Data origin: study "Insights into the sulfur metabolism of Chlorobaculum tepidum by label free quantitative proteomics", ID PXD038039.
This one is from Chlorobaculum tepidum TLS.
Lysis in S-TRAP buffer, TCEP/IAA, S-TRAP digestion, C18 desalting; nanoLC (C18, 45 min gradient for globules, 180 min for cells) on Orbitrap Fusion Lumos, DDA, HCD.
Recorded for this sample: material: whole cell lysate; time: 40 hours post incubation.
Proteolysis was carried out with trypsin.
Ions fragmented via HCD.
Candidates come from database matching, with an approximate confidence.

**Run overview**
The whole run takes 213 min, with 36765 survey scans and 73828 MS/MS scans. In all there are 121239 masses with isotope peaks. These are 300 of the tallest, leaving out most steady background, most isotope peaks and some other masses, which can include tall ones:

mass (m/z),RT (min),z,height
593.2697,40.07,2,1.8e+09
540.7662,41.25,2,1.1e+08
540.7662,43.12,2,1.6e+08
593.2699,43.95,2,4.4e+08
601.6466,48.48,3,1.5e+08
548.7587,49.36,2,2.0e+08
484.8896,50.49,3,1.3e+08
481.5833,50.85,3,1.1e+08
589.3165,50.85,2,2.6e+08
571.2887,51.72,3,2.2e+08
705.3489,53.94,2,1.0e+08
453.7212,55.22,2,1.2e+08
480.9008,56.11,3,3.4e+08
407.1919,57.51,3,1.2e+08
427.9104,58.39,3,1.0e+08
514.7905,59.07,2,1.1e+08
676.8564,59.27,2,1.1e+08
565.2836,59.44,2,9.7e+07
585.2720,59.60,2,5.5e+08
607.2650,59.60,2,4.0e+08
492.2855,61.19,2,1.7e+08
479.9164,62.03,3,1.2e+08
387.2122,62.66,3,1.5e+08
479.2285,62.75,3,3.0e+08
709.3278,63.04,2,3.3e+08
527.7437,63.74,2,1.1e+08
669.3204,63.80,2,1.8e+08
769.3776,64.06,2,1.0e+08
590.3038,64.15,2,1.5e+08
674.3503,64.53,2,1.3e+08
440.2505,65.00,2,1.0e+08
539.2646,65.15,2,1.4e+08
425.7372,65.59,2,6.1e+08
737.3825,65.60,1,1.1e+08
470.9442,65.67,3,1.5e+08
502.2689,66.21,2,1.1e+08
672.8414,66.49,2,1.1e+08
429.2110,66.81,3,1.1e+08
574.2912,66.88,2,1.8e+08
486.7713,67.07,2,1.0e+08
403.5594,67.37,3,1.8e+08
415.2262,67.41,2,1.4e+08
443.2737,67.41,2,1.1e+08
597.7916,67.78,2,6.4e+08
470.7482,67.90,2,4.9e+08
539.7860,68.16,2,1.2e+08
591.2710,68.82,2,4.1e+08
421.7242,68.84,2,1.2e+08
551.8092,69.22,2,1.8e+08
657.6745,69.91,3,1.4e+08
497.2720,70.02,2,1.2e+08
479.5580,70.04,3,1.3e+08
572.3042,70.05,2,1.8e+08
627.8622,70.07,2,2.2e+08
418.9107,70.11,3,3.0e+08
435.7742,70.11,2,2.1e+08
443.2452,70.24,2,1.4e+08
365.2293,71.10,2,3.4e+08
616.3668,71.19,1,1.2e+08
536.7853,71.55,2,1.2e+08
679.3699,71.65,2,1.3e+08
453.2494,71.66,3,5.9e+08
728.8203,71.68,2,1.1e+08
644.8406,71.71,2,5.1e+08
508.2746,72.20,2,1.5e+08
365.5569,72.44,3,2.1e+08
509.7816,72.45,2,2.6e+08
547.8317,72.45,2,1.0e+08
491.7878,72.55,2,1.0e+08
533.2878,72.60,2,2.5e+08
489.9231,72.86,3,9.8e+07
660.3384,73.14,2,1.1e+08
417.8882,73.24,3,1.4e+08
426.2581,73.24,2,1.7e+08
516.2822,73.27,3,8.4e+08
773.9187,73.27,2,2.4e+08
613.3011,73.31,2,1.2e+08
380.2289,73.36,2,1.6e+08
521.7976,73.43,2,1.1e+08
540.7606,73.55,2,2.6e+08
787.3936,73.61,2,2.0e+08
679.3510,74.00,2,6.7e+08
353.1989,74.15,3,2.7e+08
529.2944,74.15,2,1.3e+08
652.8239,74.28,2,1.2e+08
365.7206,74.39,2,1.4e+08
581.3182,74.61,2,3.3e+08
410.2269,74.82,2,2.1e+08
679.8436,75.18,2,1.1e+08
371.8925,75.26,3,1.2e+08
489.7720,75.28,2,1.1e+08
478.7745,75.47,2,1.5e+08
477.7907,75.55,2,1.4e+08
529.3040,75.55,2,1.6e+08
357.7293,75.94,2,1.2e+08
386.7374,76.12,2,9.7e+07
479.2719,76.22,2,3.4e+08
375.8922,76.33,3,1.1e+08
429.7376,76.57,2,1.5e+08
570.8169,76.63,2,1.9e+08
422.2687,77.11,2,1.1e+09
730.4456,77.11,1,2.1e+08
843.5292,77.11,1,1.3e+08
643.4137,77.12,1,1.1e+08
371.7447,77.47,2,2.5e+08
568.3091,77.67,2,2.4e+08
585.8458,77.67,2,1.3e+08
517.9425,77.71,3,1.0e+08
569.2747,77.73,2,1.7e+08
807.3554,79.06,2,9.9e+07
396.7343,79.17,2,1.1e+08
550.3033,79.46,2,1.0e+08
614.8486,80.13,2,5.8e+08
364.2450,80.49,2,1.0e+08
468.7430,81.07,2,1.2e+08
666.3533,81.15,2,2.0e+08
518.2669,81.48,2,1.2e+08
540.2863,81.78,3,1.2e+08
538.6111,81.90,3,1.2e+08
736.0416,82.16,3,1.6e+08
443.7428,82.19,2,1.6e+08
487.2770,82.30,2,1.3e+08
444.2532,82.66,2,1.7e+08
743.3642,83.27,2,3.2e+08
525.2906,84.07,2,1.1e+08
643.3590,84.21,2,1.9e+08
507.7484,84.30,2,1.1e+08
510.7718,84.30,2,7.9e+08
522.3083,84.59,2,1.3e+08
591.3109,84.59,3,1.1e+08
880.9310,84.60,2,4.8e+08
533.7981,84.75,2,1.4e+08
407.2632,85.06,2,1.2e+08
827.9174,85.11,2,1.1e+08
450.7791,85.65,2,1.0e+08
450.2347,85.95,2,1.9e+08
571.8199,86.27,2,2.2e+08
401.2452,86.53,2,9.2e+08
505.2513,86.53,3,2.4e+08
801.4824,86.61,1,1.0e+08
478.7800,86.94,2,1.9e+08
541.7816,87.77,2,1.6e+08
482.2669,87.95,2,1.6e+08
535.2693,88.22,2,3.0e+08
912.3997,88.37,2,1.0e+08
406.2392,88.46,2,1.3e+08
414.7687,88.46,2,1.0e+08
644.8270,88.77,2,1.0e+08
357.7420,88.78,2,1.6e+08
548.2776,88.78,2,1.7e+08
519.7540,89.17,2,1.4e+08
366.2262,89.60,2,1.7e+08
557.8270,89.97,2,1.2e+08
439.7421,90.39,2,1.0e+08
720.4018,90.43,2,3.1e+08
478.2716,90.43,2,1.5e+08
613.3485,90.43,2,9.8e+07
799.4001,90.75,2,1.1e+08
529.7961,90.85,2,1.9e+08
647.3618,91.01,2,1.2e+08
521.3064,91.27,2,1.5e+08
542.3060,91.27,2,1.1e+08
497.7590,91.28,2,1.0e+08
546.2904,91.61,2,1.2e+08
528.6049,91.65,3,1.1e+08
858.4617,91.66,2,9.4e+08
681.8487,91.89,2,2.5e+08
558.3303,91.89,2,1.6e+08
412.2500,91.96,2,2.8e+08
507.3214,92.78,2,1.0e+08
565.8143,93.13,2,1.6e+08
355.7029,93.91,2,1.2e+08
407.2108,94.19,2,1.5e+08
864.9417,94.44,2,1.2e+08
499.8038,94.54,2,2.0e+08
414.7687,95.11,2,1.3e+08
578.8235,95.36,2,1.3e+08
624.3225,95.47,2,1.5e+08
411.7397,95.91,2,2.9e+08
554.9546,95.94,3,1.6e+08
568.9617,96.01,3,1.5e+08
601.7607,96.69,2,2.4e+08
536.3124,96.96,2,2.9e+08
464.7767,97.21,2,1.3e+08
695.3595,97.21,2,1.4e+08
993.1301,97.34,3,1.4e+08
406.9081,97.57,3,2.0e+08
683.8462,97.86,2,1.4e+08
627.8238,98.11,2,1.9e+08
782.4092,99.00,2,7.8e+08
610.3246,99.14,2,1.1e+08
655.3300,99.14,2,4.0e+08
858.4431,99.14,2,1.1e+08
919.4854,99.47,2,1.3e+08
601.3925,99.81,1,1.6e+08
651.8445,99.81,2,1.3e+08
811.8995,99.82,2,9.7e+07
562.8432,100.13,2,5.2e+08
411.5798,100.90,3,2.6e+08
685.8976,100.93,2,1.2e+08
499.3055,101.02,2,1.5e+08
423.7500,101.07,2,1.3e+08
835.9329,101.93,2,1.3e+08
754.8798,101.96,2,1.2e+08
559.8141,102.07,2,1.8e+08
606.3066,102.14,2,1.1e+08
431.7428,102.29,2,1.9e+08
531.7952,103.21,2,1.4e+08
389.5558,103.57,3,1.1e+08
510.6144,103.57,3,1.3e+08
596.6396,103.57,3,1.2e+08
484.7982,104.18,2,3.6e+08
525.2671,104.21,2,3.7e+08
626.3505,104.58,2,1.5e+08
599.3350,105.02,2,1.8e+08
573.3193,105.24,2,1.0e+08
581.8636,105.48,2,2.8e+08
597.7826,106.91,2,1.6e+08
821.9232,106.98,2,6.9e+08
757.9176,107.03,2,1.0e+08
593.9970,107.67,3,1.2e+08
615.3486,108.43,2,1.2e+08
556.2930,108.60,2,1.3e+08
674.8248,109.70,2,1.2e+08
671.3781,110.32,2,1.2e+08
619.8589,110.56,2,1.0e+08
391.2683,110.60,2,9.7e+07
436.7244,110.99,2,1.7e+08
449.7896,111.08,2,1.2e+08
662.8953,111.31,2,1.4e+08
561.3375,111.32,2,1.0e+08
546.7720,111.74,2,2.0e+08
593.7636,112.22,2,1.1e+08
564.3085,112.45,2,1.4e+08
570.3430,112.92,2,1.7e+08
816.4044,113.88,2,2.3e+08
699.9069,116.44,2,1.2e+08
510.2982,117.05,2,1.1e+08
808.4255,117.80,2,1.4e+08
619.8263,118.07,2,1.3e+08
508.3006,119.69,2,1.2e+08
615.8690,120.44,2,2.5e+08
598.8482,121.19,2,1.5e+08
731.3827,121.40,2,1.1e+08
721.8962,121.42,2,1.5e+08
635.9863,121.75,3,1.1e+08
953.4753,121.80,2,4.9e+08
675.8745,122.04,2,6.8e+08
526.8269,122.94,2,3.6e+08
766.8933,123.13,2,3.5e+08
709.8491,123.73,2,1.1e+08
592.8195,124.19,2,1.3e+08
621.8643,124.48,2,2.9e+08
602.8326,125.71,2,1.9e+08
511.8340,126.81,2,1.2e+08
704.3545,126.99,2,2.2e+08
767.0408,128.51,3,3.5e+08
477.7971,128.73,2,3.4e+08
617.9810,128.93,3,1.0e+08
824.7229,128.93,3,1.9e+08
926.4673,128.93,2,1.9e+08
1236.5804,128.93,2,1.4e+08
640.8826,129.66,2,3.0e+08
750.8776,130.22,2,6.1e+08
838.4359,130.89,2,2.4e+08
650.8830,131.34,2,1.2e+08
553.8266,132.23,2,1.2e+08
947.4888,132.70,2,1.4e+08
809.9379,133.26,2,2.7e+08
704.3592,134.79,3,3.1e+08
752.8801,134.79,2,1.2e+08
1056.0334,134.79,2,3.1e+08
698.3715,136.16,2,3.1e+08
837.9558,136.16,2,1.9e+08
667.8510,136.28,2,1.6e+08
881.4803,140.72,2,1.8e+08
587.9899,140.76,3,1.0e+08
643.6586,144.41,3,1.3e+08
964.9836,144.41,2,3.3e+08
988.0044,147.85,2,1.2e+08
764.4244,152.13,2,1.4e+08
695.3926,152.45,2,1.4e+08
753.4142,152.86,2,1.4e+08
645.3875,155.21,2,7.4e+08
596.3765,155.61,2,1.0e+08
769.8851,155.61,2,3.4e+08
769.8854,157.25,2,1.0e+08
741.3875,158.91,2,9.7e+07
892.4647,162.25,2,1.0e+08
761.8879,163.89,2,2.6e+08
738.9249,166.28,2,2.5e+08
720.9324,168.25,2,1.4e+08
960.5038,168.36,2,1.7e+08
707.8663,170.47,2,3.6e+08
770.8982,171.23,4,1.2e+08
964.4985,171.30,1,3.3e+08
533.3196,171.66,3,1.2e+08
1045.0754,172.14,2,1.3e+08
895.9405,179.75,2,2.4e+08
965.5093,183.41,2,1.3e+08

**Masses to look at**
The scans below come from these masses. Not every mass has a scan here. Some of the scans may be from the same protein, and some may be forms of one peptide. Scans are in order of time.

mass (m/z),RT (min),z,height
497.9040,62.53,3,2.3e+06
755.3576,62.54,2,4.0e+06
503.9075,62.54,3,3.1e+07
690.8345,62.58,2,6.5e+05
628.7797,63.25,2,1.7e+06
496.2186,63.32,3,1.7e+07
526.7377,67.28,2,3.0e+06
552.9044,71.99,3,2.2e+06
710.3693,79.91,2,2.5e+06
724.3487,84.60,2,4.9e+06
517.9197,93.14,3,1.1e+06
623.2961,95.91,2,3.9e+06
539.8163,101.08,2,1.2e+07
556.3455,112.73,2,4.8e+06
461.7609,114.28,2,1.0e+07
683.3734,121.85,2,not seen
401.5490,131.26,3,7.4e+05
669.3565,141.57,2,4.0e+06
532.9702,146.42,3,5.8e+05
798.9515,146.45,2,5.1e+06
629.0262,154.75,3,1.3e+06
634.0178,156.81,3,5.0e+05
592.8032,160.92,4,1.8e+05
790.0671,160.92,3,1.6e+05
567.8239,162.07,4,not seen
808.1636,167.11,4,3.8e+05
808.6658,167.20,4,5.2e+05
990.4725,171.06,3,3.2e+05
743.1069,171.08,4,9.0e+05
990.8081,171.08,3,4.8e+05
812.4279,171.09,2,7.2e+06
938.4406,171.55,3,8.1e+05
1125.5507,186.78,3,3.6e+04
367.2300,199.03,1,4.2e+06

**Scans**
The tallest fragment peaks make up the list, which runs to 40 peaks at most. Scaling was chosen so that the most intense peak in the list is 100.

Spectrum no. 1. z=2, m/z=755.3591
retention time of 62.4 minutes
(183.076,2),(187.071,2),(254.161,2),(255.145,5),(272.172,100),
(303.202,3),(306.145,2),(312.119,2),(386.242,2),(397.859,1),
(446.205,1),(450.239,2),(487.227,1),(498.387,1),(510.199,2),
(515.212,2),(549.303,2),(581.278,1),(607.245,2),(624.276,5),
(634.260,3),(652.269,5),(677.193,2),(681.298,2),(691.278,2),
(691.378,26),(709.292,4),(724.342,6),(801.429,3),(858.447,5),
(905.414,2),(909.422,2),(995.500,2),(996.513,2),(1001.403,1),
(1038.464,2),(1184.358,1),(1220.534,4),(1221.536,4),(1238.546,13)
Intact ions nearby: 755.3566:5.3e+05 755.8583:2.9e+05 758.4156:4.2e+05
Peaks accounted for:
ion	m/z
b2-H2O	183.076
internal EG	187.071
y2-H2O	254.161
y2-NH3	255.145
y2	272.172
b3-H2O	312.119
b5	515.212
a6	624.276
b6-H2O	634.260
b6	652.269
a7	681.298
b7-H2O	691.278
b7	709.292
y7	801.429
y8	858.447
b9	905.414
y9	995.500
b12-H2O	1220.534
b12-H2O isotope	1221.536
b12	1238.546
Proposed peptides:
#1 EAEGQHGPVFADPR [0.90]
From: NADH dehydrogenase I, subunit 5 (ndhF, Q8KEB5)

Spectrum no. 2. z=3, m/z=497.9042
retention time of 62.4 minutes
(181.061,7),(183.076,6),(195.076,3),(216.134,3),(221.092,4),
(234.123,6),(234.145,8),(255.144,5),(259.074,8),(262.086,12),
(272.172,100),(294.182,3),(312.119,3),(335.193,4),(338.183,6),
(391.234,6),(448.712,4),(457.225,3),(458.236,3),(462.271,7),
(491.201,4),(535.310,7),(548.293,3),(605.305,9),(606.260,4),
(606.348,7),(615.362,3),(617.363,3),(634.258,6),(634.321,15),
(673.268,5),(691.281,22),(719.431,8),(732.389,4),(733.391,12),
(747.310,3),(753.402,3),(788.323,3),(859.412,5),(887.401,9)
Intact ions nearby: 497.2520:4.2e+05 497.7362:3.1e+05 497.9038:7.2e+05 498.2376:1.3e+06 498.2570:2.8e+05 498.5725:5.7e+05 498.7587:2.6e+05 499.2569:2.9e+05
Compared with scan 1, this peptide measures about 18.01 Da lighter. The peaks in common include that scan's y2. Shifted by that mass: that scan's b6 to 634.258, b7 to 691.281, b9 to 887.401.
Peaks accounted for:
ion	m/z
b2	183.076
y2-NH3	255.144
y2	272.172
b3	312.119
y4	458.236
y5	605.305
a6	606.260
b6	634.258
b7-H2O	673.268
b7	691.281
b9	887.401
Proposed peptides:
#1 [Glu->pyro-Glu]-EAEGQHGPVFADPR [0.70]
#2 something else [0.30]
From: NADH dehydrogenase I, subunit 5 (ndhF, Q8KEB5), if the peptide is right

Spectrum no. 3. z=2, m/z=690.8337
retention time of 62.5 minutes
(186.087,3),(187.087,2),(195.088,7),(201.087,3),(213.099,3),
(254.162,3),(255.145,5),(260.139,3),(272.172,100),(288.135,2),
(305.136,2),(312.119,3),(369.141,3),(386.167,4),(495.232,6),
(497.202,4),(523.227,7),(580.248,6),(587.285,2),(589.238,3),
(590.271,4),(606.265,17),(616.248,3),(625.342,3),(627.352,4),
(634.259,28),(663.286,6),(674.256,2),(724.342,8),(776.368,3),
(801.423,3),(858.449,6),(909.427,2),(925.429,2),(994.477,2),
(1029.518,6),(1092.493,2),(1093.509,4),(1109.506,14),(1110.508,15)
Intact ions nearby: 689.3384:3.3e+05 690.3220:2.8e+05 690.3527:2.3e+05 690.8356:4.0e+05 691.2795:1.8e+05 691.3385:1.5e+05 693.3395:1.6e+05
Relative to scan 1, this peptide measures about 129.05 Da lighter. Recurring here: scan 1's y2, y7 and y8. Shifted by that mass: that scan's b5 to 386.167 (b4 here), b6 to 523.227 (b5 here), b7 to 580.248 (b6 here), b9 to 776.368 (b8 here), b12 to 1109.506 (b11 here).
Peaks accounted for:
ion	m/z
internal GQ	186.087
internal HG	195.088
b2	201.087
y2-H2O	254.162
y2-NH3	255.145
y2	272.172
b4-NH3	369.141
b4	386.167
a5	495.232
b5	523.227
b6	580.248
b8	776.368
y7	801.423
y8	858.449
b10	994.477
b11	1109.506
b11 isotope	1110.508
Proposed peptides:
#1 AEGQHGPVFADPR [0.99]
From: NADH dehydrogenase I, subunit 5 (ndhF, Q8KEB5)

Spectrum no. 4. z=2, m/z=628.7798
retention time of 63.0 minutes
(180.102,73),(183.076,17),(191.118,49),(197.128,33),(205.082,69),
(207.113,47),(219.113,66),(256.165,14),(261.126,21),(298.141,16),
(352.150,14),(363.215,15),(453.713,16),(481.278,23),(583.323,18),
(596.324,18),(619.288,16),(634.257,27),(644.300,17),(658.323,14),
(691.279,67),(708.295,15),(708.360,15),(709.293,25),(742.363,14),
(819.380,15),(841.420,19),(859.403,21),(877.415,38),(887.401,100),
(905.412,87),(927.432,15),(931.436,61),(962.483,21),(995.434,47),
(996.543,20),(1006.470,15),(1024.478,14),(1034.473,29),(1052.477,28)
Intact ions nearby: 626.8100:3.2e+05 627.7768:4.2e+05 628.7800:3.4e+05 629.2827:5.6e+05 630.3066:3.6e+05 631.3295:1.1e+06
Peaks accounted for:
ion	m/z
b2-H2O	183.076
y2	205.082
y3	352.150
b6-H2O	634.257
b7-H2O	691.279
b7	709.293
a9	877.415
b9-H2O	887.401
b9	905.412
y9	927.432
b10-H2O	1034.473
b10	1052.477
Proposed peptides:
#1 EAEGQHGPVFAD [0.90]
From: NADH dehydrogenase I, subunit 5 (ndhF, Q8KEB5)

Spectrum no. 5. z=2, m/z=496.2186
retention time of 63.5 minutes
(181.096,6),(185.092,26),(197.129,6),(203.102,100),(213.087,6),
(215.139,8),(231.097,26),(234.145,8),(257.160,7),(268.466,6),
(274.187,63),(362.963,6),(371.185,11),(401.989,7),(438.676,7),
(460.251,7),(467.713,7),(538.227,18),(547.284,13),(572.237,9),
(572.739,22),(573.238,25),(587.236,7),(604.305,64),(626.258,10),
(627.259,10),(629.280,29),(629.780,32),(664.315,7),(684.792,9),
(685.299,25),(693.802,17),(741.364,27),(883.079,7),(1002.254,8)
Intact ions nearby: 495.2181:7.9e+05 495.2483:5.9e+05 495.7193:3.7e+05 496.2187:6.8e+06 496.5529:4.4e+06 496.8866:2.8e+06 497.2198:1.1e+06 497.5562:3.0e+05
Peaks accounted for: no ion series assigned
Proposed peptides: unassigned

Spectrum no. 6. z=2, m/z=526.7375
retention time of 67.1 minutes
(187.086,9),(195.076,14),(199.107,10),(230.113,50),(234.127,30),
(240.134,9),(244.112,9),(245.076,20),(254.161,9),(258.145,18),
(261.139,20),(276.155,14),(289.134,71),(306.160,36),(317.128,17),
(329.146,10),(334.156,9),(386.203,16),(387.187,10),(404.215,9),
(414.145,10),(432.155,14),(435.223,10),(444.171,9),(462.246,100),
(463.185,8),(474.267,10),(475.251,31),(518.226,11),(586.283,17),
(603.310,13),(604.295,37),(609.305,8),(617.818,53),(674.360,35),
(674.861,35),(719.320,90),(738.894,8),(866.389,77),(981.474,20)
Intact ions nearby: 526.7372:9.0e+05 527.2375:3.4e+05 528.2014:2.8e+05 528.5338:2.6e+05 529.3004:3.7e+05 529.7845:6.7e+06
Peaks accounted for:
ion	m/z
y2-H2O	258.145
y2	276.155
a2	306.160
internal EAQ	329.146
b2	334.156
y3-H2O	386.203
y3-NH3	387.187
y3	404.215
internal DEAQ	444.171
internal FDEA	463.185
y4	475.251
prec-NH3^2	518.226
y5-H2O	586.283
y5	604.295
y6	719.320
y7	866.389
Proposed peptides:
#1 WFDEAQEK [0.99]
From: FAD-dependent thymidylate synthase (thyX, Q8KC72)

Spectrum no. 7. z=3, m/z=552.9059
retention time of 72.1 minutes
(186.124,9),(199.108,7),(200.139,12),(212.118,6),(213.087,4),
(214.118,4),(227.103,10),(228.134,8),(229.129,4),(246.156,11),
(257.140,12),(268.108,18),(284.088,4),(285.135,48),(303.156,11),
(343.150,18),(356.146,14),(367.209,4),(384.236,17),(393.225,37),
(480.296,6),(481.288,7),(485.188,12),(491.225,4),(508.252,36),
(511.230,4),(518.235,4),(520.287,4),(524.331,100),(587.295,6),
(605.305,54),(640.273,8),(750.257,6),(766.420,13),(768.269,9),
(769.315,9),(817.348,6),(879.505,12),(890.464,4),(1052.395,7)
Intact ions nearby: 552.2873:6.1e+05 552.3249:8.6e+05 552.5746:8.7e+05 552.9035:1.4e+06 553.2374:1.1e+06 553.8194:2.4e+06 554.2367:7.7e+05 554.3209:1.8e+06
Peaks accounted for: no ion series assigned
Proposed peptides: unassigned

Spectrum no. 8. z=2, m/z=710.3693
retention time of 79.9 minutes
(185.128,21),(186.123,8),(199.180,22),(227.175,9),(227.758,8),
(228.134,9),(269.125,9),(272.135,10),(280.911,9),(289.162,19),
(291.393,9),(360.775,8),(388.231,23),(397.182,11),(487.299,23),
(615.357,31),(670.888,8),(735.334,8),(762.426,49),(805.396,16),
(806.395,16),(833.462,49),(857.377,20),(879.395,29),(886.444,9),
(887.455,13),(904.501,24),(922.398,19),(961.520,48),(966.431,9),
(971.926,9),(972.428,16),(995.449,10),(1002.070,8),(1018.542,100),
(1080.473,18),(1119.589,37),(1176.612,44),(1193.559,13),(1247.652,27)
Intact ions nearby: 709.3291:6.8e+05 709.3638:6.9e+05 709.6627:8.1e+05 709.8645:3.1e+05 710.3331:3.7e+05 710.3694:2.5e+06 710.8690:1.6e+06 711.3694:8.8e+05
Peaks accounted for:
ion	m/z
internal QV	228.134
y2-NH3	272.135
y2	289.162
y3	388.231
y4	487.299
y5	615.357
y6	762.426
y7	833.462
y8	904.501
y9	961.520
y10	1018.542
y11	1119.589
y12	1176.612
y13	1247.652
Proposed peptides:
#1 TAAGTGGAAFQVVNR [0.99]
From: DUF4276 family protein (CT0910, Q8KDY4)
Another precursor seems to contribute: IILNSPGDSNYAR [z=2] - b2 227.175, y8 879.395, y9 966.431, y10 1080.473, y11 1193.559

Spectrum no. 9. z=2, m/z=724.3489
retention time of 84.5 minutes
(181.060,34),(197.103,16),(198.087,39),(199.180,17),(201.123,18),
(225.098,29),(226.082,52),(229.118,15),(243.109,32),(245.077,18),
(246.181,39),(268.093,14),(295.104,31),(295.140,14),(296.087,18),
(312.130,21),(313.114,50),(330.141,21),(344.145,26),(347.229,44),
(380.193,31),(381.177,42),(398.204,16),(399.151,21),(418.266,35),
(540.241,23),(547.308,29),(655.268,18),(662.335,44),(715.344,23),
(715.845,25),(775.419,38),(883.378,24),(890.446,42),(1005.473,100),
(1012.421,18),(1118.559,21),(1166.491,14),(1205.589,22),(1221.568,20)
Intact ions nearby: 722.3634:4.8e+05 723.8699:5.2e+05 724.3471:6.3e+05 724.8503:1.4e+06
Peaks accounted for:
ion	m/z
internal SL	201.123
b2-H2O	225.098
b2-NH3	226.082
internal LD	229.118
b2	243.109
internal DE	245.077
y2	246.181
b3-H2O	312.130
b3-NH3	313.114
b3	330.141
internal LDD	344.145
y3	347.229
y4	418.266
b5-H2O	540.241
y5	547.308
b6-H2O	655.268
y6	662.335
prec-H2O^2	715.344
prec-H2O^2 isotope	715.845
y7	775.419
b8-H2O	883.378
y8	890.446
y9	1005.473
b9-H2O	1012.421
y10	1118.559
y11	1205.589
Proposed peptides:
#1 QNSLDDLDEATVK [0.99]
From: FAD-dependent thymidylate synthase (thyX, Q8KC72)

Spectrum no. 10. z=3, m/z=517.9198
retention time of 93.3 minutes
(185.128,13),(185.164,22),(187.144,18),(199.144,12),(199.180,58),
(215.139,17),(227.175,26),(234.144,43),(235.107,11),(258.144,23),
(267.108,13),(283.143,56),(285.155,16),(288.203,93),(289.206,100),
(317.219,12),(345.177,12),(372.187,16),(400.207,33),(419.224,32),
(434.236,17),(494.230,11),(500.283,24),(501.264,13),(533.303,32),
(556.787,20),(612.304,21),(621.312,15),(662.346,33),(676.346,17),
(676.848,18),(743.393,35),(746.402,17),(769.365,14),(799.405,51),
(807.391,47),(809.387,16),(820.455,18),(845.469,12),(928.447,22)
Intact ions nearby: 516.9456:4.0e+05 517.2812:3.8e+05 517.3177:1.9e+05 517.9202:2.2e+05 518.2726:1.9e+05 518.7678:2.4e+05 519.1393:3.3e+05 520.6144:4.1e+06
Peaks accounted for:
ion	m/z
a2	283.143
y7^2	400.207
y4	434.236
y5	533.303
y10^2	556.787
y11-H2O^2	612.304
y11^2	621.312
y6	662.346
y7	799.405
y8	928.447
Proposed peptides:
#1 FYEALEHEVSTAR [0.99]
From: Protein CR006 P-loop domain-containing protein (CT0683, Q8KEK5)

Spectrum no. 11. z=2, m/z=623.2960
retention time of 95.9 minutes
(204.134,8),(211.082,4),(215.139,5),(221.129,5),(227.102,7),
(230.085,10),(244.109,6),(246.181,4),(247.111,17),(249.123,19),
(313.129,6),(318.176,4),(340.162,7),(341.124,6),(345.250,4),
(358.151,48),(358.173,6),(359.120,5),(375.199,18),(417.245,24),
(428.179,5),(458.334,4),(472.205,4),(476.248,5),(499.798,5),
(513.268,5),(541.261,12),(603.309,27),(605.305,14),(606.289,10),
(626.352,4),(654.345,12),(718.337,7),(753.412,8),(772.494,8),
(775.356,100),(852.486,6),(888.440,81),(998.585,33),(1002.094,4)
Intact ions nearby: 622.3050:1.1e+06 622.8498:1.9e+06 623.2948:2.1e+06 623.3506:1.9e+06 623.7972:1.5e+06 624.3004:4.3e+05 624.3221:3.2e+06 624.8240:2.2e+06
Peaks accounted for:
ion	m/z
internal GW	244.109
b3-NH3	341.124
b3	358.151
internal GDAD	359.120
y3	417.245
y5	603.309
y6	718.337
y7	775.356
y8	888.440
Proposed peptides:
#1 NGWIGDADIER [0.99]
From: Glucose-1-phosphate thymidylyltransferase (rfbA, Q8KFM1)
Another precursor seems to contribute: VM[Oxidation]PESNLIVVK [z=2] - y2 246.181, b2 247.111, y3 345.250, y4 458.334, y7 772.494, y9 998.585

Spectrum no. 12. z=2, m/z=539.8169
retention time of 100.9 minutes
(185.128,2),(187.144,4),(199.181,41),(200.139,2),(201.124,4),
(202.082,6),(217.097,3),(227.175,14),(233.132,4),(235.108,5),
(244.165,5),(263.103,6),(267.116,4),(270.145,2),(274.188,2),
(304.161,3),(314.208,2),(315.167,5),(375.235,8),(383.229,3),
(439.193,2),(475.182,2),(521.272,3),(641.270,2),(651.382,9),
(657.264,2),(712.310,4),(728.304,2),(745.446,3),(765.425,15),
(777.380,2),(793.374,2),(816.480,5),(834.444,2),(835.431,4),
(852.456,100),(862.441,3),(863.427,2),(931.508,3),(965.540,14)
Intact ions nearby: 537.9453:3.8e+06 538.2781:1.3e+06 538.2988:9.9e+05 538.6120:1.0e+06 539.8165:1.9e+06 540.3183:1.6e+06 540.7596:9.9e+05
Peaks accounted for:
ion	m/z
a2	199.181
internal LS	201.124
internal SN	202.082
b2	227.175
y2	274.188
b3	314.208
internal LSN	315.167
y3	375.235
y4-NH3	521.272
y5	651.382
y6	765.425
y7-H2O	834.444
y7-NH3	835.431
y7	852.456
y8	965.540
Proposed peptides:
#1 LLSNIYTVR [0.99]
From: Periplasmic heavy metal sensor (CT0276, Q8KFP6)

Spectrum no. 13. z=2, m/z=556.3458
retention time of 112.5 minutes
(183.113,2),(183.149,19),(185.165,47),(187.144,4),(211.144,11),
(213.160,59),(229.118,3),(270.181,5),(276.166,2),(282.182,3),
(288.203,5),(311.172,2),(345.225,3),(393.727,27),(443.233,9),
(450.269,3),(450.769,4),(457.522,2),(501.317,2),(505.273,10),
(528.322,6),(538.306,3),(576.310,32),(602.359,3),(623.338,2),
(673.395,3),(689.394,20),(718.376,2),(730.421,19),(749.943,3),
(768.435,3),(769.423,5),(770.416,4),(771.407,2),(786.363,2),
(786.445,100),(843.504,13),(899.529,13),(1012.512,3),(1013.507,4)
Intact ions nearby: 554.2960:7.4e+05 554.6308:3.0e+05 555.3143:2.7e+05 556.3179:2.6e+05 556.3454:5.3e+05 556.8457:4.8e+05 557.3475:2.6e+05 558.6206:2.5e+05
Peaks accounted for:
ion	m/z
internal LP-CO	183.149
a2	185.165
internal LP	211.144
b2	213.160
y2	276.166
internal PLA	282.182
y7^2	393.727
y8^2	450.269
y4	505.273
y5	576.310
y6	689.394
y7-H2O	768.435
y7-NH3	769.423
y7	786.445
y8	899.529
Proposed peptides:
#1 VLLPLATQTR [0.99]
From: FAD-dependent thymidylate synthase (thyX, Q8KC72)

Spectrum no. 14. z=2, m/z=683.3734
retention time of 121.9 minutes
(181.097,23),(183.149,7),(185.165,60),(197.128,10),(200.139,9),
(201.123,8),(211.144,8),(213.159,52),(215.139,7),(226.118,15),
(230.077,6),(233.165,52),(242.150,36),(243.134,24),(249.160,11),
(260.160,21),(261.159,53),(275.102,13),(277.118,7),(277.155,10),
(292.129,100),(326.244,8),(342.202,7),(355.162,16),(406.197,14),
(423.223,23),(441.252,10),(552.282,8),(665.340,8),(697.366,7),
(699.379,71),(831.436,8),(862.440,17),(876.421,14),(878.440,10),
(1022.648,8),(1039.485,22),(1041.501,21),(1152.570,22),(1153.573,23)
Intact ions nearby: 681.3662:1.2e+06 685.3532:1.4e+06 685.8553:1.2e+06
Peaks accounted for:
ion	m/z
a2	185.165
b2	213.159
y2-NH3	277.118
y10	1153.573
Proposed peptides:
#1 VINM[Oxidation]GSKGRLM[Oxidation]K [0.60]
#2 something else [0.40]
From: DUF4276 family protein (CT0910, Q8KDY4), if the peptide is right

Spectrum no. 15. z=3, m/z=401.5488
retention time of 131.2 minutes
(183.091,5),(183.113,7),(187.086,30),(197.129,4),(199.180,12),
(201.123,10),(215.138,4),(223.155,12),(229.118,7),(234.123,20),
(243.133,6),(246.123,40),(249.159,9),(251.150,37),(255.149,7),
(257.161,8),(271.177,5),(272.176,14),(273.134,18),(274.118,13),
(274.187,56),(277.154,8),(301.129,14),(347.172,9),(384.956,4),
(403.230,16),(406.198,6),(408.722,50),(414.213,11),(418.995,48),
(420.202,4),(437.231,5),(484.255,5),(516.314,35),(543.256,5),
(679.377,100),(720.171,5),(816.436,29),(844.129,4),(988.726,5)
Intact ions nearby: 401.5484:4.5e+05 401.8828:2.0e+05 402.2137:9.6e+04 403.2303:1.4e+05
Peaks accounted for:
ion	m/z
internal EV-CO	201.123
internal LE-CO	215.138
internal IH-CO	223.155
internal EV	229.118
internal LE	243.133
a2	246.123
internal YL-CO	249.159
internal IH	251.150
y2-NH3	257.161
internal HY-CO	273.134
b2	274.118
y2	274.187
internal YL	277.154
internal HY	301.129
y3	403.230
internal YLE	406.198
y6^2	408.722
internal IHY	414.213
internal WIH	437.231
y4	516.314
internal HYLE	543.256
y5	679.377
y6	816.436
Proposed peptides:
#1 SWIHYLEVR [0.99]
From: FAD-dependent thymidylate synthase (thyX, Q8KC72)

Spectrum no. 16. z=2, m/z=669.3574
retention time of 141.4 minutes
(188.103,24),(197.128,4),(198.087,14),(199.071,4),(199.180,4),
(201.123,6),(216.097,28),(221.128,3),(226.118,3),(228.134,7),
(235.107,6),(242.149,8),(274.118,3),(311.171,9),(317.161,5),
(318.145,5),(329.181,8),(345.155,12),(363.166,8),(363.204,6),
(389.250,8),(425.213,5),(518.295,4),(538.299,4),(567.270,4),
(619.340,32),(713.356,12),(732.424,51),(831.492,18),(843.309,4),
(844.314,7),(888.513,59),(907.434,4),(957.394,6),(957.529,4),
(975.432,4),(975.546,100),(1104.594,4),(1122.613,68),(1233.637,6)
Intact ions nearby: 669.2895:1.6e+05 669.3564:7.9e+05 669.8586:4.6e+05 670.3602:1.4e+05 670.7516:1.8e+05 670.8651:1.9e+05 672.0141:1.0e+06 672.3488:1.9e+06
Peaks accounted for:
ion	m/z
a2	188.103
b2-H2O	198.087
b2-NH3	199.071
b2	216.097
internal FS	235.107
b3-H2O	345.155
b3	363.166
y3	389.250
y4	518.295
y5	619.340
y6	732.424
y7	831.492
y8	888.513
y9-H2O	957.529
y9	975.546
y10-H2O	1104.594
y10	1122.613
Proposed peptides:
#1 NTFSGVITELTR [0.99]
From: Molybdenum transport protein ModE (modE, Q8KC82)

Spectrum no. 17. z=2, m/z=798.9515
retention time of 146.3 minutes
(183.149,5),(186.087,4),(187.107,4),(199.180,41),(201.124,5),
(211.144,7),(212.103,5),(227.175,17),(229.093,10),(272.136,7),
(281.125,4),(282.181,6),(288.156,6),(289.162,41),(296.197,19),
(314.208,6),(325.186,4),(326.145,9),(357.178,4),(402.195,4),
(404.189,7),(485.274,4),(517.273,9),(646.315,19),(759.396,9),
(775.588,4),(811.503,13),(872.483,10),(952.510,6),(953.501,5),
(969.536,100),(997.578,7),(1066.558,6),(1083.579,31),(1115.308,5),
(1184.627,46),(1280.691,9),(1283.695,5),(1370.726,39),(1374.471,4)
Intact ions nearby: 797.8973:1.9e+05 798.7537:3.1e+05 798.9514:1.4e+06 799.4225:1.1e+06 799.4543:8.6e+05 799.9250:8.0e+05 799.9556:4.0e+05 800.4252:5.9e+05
Peaks accounted for:
ion	m/z
internal PL-CO	183.149
internal SV	187.107
a2	199.180
internal IS	201.124
internal PL	211.144
internal NP	212.103
b2	227.175
y2-NH3	272.136
internal SVT	288.156
y2	289.162
b3-H2O	296.197
b3	314.208
internal NPL	325.186
internal SVTN	402.195
y3	404.189
y8^2	485.274
y4	517.273
y5	646.315
y6	759.396
y7	872.483
y8-NH3	952.510
y8	969.536
y9-NH3	1066.558
y9	1083.579
y10	1184.627
y11	1283.695
y12	1370.726
Proposed peptides:
#1 LISVTNPLIEIDNR [0.99]
From: FAD-dependent thymidylate synthase (thyX, Q8KC72)

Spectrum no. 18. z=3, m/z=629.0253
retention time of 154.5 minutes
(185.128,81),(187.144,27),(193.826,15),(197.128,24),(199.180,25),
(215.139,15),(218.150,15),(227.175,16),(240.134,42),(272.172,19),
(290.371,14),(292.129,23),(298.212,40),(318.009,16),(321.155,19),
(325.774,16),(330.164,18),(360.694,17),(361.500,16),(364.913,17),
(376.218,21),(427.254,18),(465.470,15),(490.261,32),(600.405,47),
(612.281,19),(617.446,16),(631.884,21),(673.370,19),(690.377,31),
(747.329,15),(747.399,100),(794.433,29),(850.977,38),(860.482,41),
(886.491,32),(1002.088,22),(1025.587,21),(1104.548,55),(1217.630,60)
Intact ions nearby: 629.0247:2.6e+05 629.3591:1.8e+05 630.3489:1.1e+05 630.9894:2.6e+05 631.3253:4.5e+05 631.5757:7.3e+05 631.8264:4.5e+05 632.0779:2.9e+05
Peaks accounted for:
ion	m/z
b2	185.128
internal LL-CO	199.180
y2	218.150
internal LL	227.175
b3	298.212
y4	376.218
internal ALLE	427.254
y5	490.261
y13^2	673.370
y7	690.377
y8	747.399
y15^2	794.433
y16^2	850.977
y9	860.482
y17^2	886.491
b9	1025.587
y11	1104.548
y12	1217.630
Proposed peptides:
#1 IALLEKIDELGSINSAAK [0.99]
From: Molybdenum transport protein ModE (modE, Q8KC82)

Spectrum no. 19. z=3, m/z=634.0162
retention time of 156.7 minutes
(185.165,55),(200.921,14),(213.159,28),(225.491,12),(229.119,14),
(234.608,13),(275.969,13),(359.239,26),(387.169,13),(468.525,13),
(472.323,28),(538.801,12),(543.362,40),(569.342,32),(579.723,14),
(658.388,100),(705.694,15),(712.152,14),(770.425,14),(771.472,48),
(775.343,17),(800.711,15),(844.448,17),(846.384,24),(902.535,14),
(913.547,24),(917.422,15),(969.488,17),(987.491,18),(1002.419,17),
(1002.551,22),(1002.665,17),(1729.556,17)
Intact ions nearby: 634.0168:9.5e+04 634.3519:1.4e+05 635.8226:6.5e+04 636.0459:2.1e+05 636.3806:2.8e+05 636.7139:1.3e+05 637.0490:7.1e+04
Peaks accounted for:
ion	m/z
a2	185.165
b2	213.159
internal LD	229.119
y3	359.239
y4	472.323
y5	543.362
y6	658.388
y7	771.472
y16^2	844.448
y9	913.547
b9-H2O	969.488
b9	987.491
Proposed peptides:
#1 VLSAKEETEAALDALIAR [0.90]
From: Protein CR006 P-loop domain-containing protein (CT0683, Q8KEK5)

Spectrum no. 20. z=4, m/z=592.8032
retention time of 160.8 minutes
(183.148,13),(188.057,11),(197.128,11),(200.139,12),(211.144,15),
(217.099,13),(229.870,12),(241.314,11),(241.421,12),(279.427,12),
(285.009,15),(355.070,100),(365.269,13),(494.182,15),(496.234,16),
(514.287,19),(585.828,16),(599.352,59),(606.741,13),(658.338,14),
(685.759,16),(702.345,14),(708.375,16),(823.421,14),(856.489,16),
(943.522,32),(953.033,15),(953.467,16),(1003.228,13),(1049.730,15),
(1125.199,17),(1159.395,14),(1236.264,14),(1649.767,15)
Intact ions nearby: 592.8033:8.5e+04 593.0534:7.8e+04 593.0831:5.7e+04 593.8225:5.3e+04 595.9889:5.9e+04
Peaks accounted for:
ion	m/z
b4	496.234
y10^2	585.828
y5	599.352
y7	856.489
y8	943.522
b8	953.467
Proposed peptides:
#1 TAWHLVNMMNNLSEKPLVDR [0.90]
From: Molybdenum transport protein ModE (modE, Q8KC82)

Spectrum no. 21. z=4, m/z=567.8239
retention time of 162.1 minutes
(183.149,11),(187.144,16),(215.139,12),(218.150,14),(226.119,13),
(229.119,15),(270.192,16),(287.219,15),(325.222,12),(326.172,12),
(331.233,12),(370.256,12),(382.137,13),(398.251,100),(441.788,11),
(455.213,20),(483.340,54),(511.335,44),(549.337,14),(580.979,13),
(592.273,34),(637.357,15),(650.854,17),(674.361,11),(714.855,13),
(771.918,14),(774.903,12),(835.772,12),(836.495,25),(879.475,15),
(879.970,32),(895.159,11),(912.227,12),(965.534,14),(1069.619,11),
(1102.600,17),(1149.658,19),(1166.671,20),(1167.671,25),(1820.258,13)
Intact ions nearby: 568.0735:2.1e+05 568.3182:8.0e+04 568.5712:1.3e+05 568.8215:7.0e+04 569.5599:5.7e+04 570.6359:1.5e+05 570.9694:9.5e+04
Peaks accounted for: no ion series assigned
Proposed peptides: no reliable match

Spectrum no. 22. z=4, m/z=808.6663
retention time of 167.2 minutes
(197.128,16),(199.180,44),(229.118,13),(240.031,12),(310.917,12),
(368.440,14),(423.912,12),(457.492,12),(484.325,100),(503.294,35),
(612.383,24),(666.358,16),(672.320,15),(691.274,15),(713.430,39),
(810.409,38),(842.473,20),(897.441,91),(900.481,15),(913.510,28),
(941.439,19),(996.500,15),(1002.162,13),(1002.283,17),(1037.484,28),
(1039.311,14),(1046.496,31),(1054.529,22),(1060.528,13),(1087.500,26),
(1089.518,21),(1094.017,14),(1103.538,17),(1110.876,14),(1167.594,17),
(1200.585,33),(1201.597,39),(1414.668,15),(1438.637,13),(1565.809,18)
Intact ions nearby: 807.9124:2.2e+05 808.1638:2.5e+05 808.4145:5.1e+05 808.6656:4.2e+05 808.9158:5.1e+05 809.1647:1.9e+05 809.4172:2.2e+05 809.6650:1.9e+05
Peaks accounted for:
ion	m/z
a2	199.180
y4	484.325
y5	612.383
y6	713.430
y7	842.473
y16-H2O^2	900.481
y8	913.510
b10	1087.500
b11	1200.585
b11 isotope	1201.597
Proposed peptides:
#1 LLDTYSHADAIPDPEHDLSLLAETQPVLR as its M+2 isotope [0.90]
From: Protein CR006 P-loop domain-containing protein (CT0683, Q8KEK5)

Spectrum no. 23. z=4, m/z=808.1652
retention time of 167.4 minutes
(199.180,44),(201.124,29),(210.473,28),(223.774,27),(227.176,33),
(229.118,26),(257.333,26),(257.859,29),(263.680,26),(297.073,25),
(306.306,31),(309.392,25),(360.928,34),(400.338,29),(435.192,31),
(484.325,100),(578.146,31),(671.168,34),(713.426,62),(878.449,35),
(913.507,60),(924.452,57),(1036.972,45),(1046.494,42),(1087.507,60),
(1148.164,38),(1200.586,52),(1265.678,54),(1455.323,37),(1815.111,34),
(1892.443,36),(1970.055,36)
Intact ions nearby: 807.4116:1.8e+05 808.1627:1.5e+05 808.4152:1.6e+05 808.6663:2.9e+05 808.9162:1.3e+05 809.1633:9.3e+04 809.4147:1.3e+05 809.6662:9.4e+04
Peaks accounted for:
ion	m/z
a2	199.180
b2	227.176
y4	484.325
y6	713.426
y8	913.507
b19-H2O^2	1036.972
b10	1087.507
b11	1200.586
Proposed peptides:
#1 LLDTYSHADAIPDPEHDLSLLAETQPVLR [0.60]
#2 something else [0.40]
From: Protein CR006 P-loop domain-containing protein (CT0683, Q8KEK5), if the peptide is right

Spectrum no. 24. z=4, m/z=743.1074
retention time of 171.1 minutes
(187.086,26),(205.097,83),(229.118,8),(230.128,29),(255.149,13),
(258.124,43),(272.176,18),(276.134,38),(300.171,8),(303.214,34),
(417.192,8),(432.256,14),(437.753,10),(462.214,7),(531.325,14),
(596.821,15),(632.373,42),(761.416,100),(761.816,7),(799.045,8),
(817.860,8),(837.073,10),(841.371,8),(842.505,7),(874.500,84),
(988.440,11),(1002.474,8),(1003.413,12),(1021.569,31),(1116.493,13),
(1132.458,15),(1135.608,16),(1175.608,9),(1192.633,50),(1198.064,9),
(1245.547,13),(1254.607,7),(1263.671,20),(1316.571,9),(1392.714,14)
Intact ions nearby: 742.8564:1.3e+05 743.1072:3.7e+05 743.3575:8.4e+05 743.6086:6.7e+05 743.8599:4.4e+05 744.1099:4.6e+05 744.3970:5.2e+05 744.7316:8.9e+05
Peaks accounted for:
ion	m/z
b2-H2O	187.086
b2	205.097
internal LD	229.118
b3-H2O	258.124
internal WL-CO	272.176
b3	276.134
internal WL	300.171
y2	303.214
y3	432.256
y7^2	437.753
b4	462.214
y4	531.325
y10^2	596.821
y5	632.373
y6	761.416
y21^3	799.045
y7	874.500
y17-NH3^2	1002.474
y8	1021.569
y9	1135.608
y10-NH3	1175.608
y10	1192.633
y21^2	1198.064
y22^2	1254.607
y11	1263.671
y12	1392.714
Proposed peptides:
#1 GFAWLDTGTHESFQEAGNFIETVEKR [0.99]
From: Glucose-1-phosphate thymidylyltransferase (rfbA, Q8KFM1)

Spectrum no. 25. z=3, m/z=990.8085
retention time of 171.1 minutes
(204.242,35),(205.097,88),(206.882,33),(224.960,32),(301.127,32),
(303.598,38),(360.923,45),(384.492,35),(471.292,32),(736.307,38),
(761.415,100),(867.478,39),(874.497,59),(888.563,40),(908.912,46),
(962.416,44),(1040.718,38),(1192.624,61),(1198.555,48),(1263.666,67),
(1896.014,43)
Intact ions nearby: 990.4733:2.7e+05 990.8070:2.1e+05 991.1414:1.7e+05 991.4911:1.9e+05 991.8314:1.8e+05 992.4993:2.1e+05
Peaks accounted for:
ion	m/z
b2	205.097
y6	761.415
y7	874.497
y10	1192.624
y11	1263.666
Proposed peptides:
#1 GFAWLDTGTHESFQEAGNFIETVEKR as its M+1 isotope [0.55]
#2 something else [0.45]
From: Glucose-1-phosphate thymidylyltransferase (rfbA, Q8KFM1), if the peptide is right

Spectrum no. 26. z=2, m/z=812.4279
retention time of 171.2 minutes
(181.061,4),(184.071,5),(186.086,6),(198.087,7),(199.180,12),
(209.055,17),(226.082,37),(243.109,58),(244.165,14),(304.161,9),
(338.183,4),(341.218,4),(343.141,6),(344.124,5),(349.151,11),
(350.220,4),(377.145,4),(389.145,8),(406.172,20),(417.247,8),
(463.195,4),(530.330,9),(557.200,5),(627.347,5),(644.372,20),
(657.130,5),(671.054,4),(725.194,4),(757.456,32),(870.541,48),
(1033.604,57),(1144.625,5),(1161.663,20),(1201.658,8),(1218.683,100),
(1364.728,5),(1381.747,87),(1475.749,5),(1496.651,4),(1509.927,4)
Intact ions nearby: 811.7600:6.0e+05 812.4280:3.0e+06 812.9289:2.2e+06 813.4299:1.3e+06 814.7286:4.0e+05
Peaks accounted for:
ion	m/z
internal GQ	186.086
b2-NH3	226.082
b2	243.109
y2	304.161
internal LLN	341.218
internal QYG	349.151
b3-NH3	389.145
b3	406.172
y3	417.247
b4	463.195
y4	530.330
y5-NH3	627.347
y5	644.372
y6	757.456
y7	870.541
y8	1033.604
y9-NH3	1144.625
y9	1161.663
y10-NH3	1201.658
y10	1218.683
y11-NH3	1364.728
y11	1381.747
Proposed peptides:
#1 NQYGQYLLNLLER [0.99]
From: Glucose-1-phosphate thymidylyltransferase (rfbA, Q8KFM1)

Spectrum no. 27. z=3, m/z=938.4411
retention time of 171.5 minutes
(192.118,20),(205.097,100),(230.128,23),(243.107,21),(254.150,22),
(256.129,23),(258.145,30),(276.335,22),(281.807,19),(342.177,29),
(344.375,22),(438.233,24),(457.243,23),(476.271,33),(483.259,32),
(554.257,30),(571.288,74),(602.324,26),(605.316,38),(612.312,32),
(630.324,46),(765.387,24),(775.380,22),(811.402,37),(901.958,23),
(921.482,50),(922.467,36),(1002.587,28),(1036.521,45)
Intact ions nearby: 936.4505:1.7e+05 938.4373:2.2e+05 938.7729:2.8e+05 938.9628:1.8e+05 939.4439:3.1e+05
Against scan 24, the neutral mass is about 156.10 Da lighter. The peaks in common include that scan's b2. Shifted by that mass: that scan's y5 to 476.271 (y4 here), y6 to 605.316 (y5 here), y10 to 1036.521 (y9 here).
Peaks accounted for:
ion	m/z
b2	205.097
y4-NH3^2	230.128
internal AGN	243.107
y2-H2O	258.145
y4	476.271
y5	605.316
y9	1036.521
Proposed peptides:
#1 GFAWLDTGTHESFQEAGNFIETVEK [0.60]
#2 something else [0.40]
From: Glucose-1-phosphate thymidylyltransferase (rfbA, Q8KFM1), if the peptide is right

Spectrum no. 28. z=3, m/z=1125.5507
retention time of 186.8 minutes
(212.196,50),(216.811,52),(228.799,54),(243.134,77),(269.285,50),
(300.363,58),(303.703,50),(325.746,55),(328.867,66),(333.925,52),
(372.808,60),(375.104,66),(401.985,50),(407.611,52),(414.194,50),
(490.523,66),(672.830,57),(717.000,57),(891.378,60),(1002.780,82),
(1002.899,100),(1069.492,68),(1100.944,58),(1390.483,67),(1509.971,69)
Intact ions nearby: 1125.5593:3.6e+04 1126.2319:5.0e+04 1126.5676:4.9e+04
Peaks accounted for: no ion series assigned
Proposed peptides: not identified

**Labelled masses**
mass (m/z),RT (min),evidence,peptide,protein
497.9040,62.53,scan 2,[Glu->pyro-Glu]-EAEGQHGPVFADPR (uncertain),"ndhF, if the peptide is right"
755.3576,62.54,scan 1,EAEGQHGPVFADPR,ndhF
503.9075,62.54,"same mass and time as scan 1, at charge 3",EAEGQHGPVFADPR,ndhF
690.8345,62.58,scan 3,AEGQHGPVFADPR,ndhF
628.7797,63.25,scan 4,EAEGQHGPVFAD,ndhF
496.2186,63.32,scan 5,unlabelled,-
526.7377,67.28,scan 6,WFDEAQEK,thyX
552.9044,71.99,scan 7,unlabelled,-
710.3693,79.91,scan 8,TAAGTGGAAFQVVNR,DUF4276 family protein (Q8KDY4)
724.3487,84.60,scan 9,QNSLDDLDEATVK,thyX
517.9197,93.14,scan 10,FYEALEHEVSTAR,Protein CR006 P-loop domain-containing protein (Q8KEK5)
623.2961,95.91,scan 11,NGWIGDADIER,rfbA
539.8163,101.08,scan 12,LLSNIYTVR,Periplasmic heavy metal sensor (Q8KFP6)
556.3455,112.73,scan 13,VLLPLATQTR,thyX
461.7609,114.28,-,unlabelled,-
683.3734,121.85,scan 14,VINM[Oxidation]GSKGRLM[Oxidation]K (uncertain),"DUF4276 family protein (Q8KDY4), if the peptide is right"
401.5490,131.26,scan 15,SWIHYLEVR,thyX
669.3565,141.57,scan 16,NTFSGVITELTR,modE
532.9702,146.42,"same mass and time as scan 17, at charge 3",LISVTNPLIEIDNR,thyX
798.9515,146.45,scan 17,LISVTNPLIEIDNR,thyX
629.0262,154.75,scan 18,IALLEKIDELGSINSAAK,modE
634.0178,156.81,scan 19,VLSAKEETEAALDALIAR,Protein CR006 P-loop domain-containing protein (Q8KEK5)
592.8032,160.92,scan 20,TAWHLVNMMNNLSEKPLVDR,modE
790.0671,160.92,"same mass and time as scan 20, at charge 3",TAWHLVNMMNNLSEKPLVDR,modE
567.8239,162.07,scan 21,unlabelled,-
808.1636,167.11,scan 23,LLDTYSHADAIPDPEHDLSLLAETQPVLR (uncertain),"Protein CR006 P-loop domain-containing protein (Q8KEK5), if the peptide is right"
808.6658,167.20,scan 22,LLDTYSHADAIPDPEHDLSLLAETQPVLR as its M+2 isotope,Protein CR006 P-loop domain-containing protein (Q8KEK5)
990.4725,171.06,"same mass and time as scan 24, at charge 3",GFAWLDTGTHESFQEAGNFIETVEKR,rfbA
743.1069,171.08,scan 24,GFAWLDTGTHESFQEAGNFIETVEKR,rfbA
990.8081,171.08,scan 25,GFAWLDTGTHESFQEAGNFIETVEKR as its M+1 isotope (uncertain),"rfbA, if the peptide is right"
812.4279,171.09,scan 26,NQYGQYLLNLLER,rfbA
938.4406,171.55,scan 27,GFAWLDTGTHESFQEAGNFIETVEK (uncertain),"rfbA, if the peptide is right"
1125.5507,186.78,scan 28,unlabelled,-
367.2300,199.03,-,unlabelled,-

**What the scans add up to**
- Scans 1, 3 and 4: 3 peptides of NADH dehydrogenase I, subunit 5 (ndhF, Q8KEB5). These scans cover residues 578-591 of its 755 residues. Scan 2 may belong here too.
- Scans 6, 9, 13, 15 and 17: 5 peptides of FAD-dependent thymidylate synthase (thyX, Q8KC72). These scans cover residues 5-18, 112-132, 156-165 and 174-182 of its 219 residues.
- Scans 10, 19 and 22: 3 peptides of Protein CR006 P-loop domain-containing protein (CT0683, Q8KEK5). These scans cover residues 331-343, 346-363 and 707-735 of its 767 residues. Scan 23 may belong here too.
- Scans 11, 24 and 26: 3 peptides of Glucose-1-phosphate thymidylyltransferase (rfbA, Q8KFM1). These scans cover residues 221-246, 261-271 and 279-291 of its 293 residues. Scans 25 and 27 may belong here too.
- Scans 16, 18 and 20: 3 peptides of Molybdenum transport protein ModE (modE, Q8KC82). These scans cover residues 29-46, 54-73 and 135-146 of its 269 residues.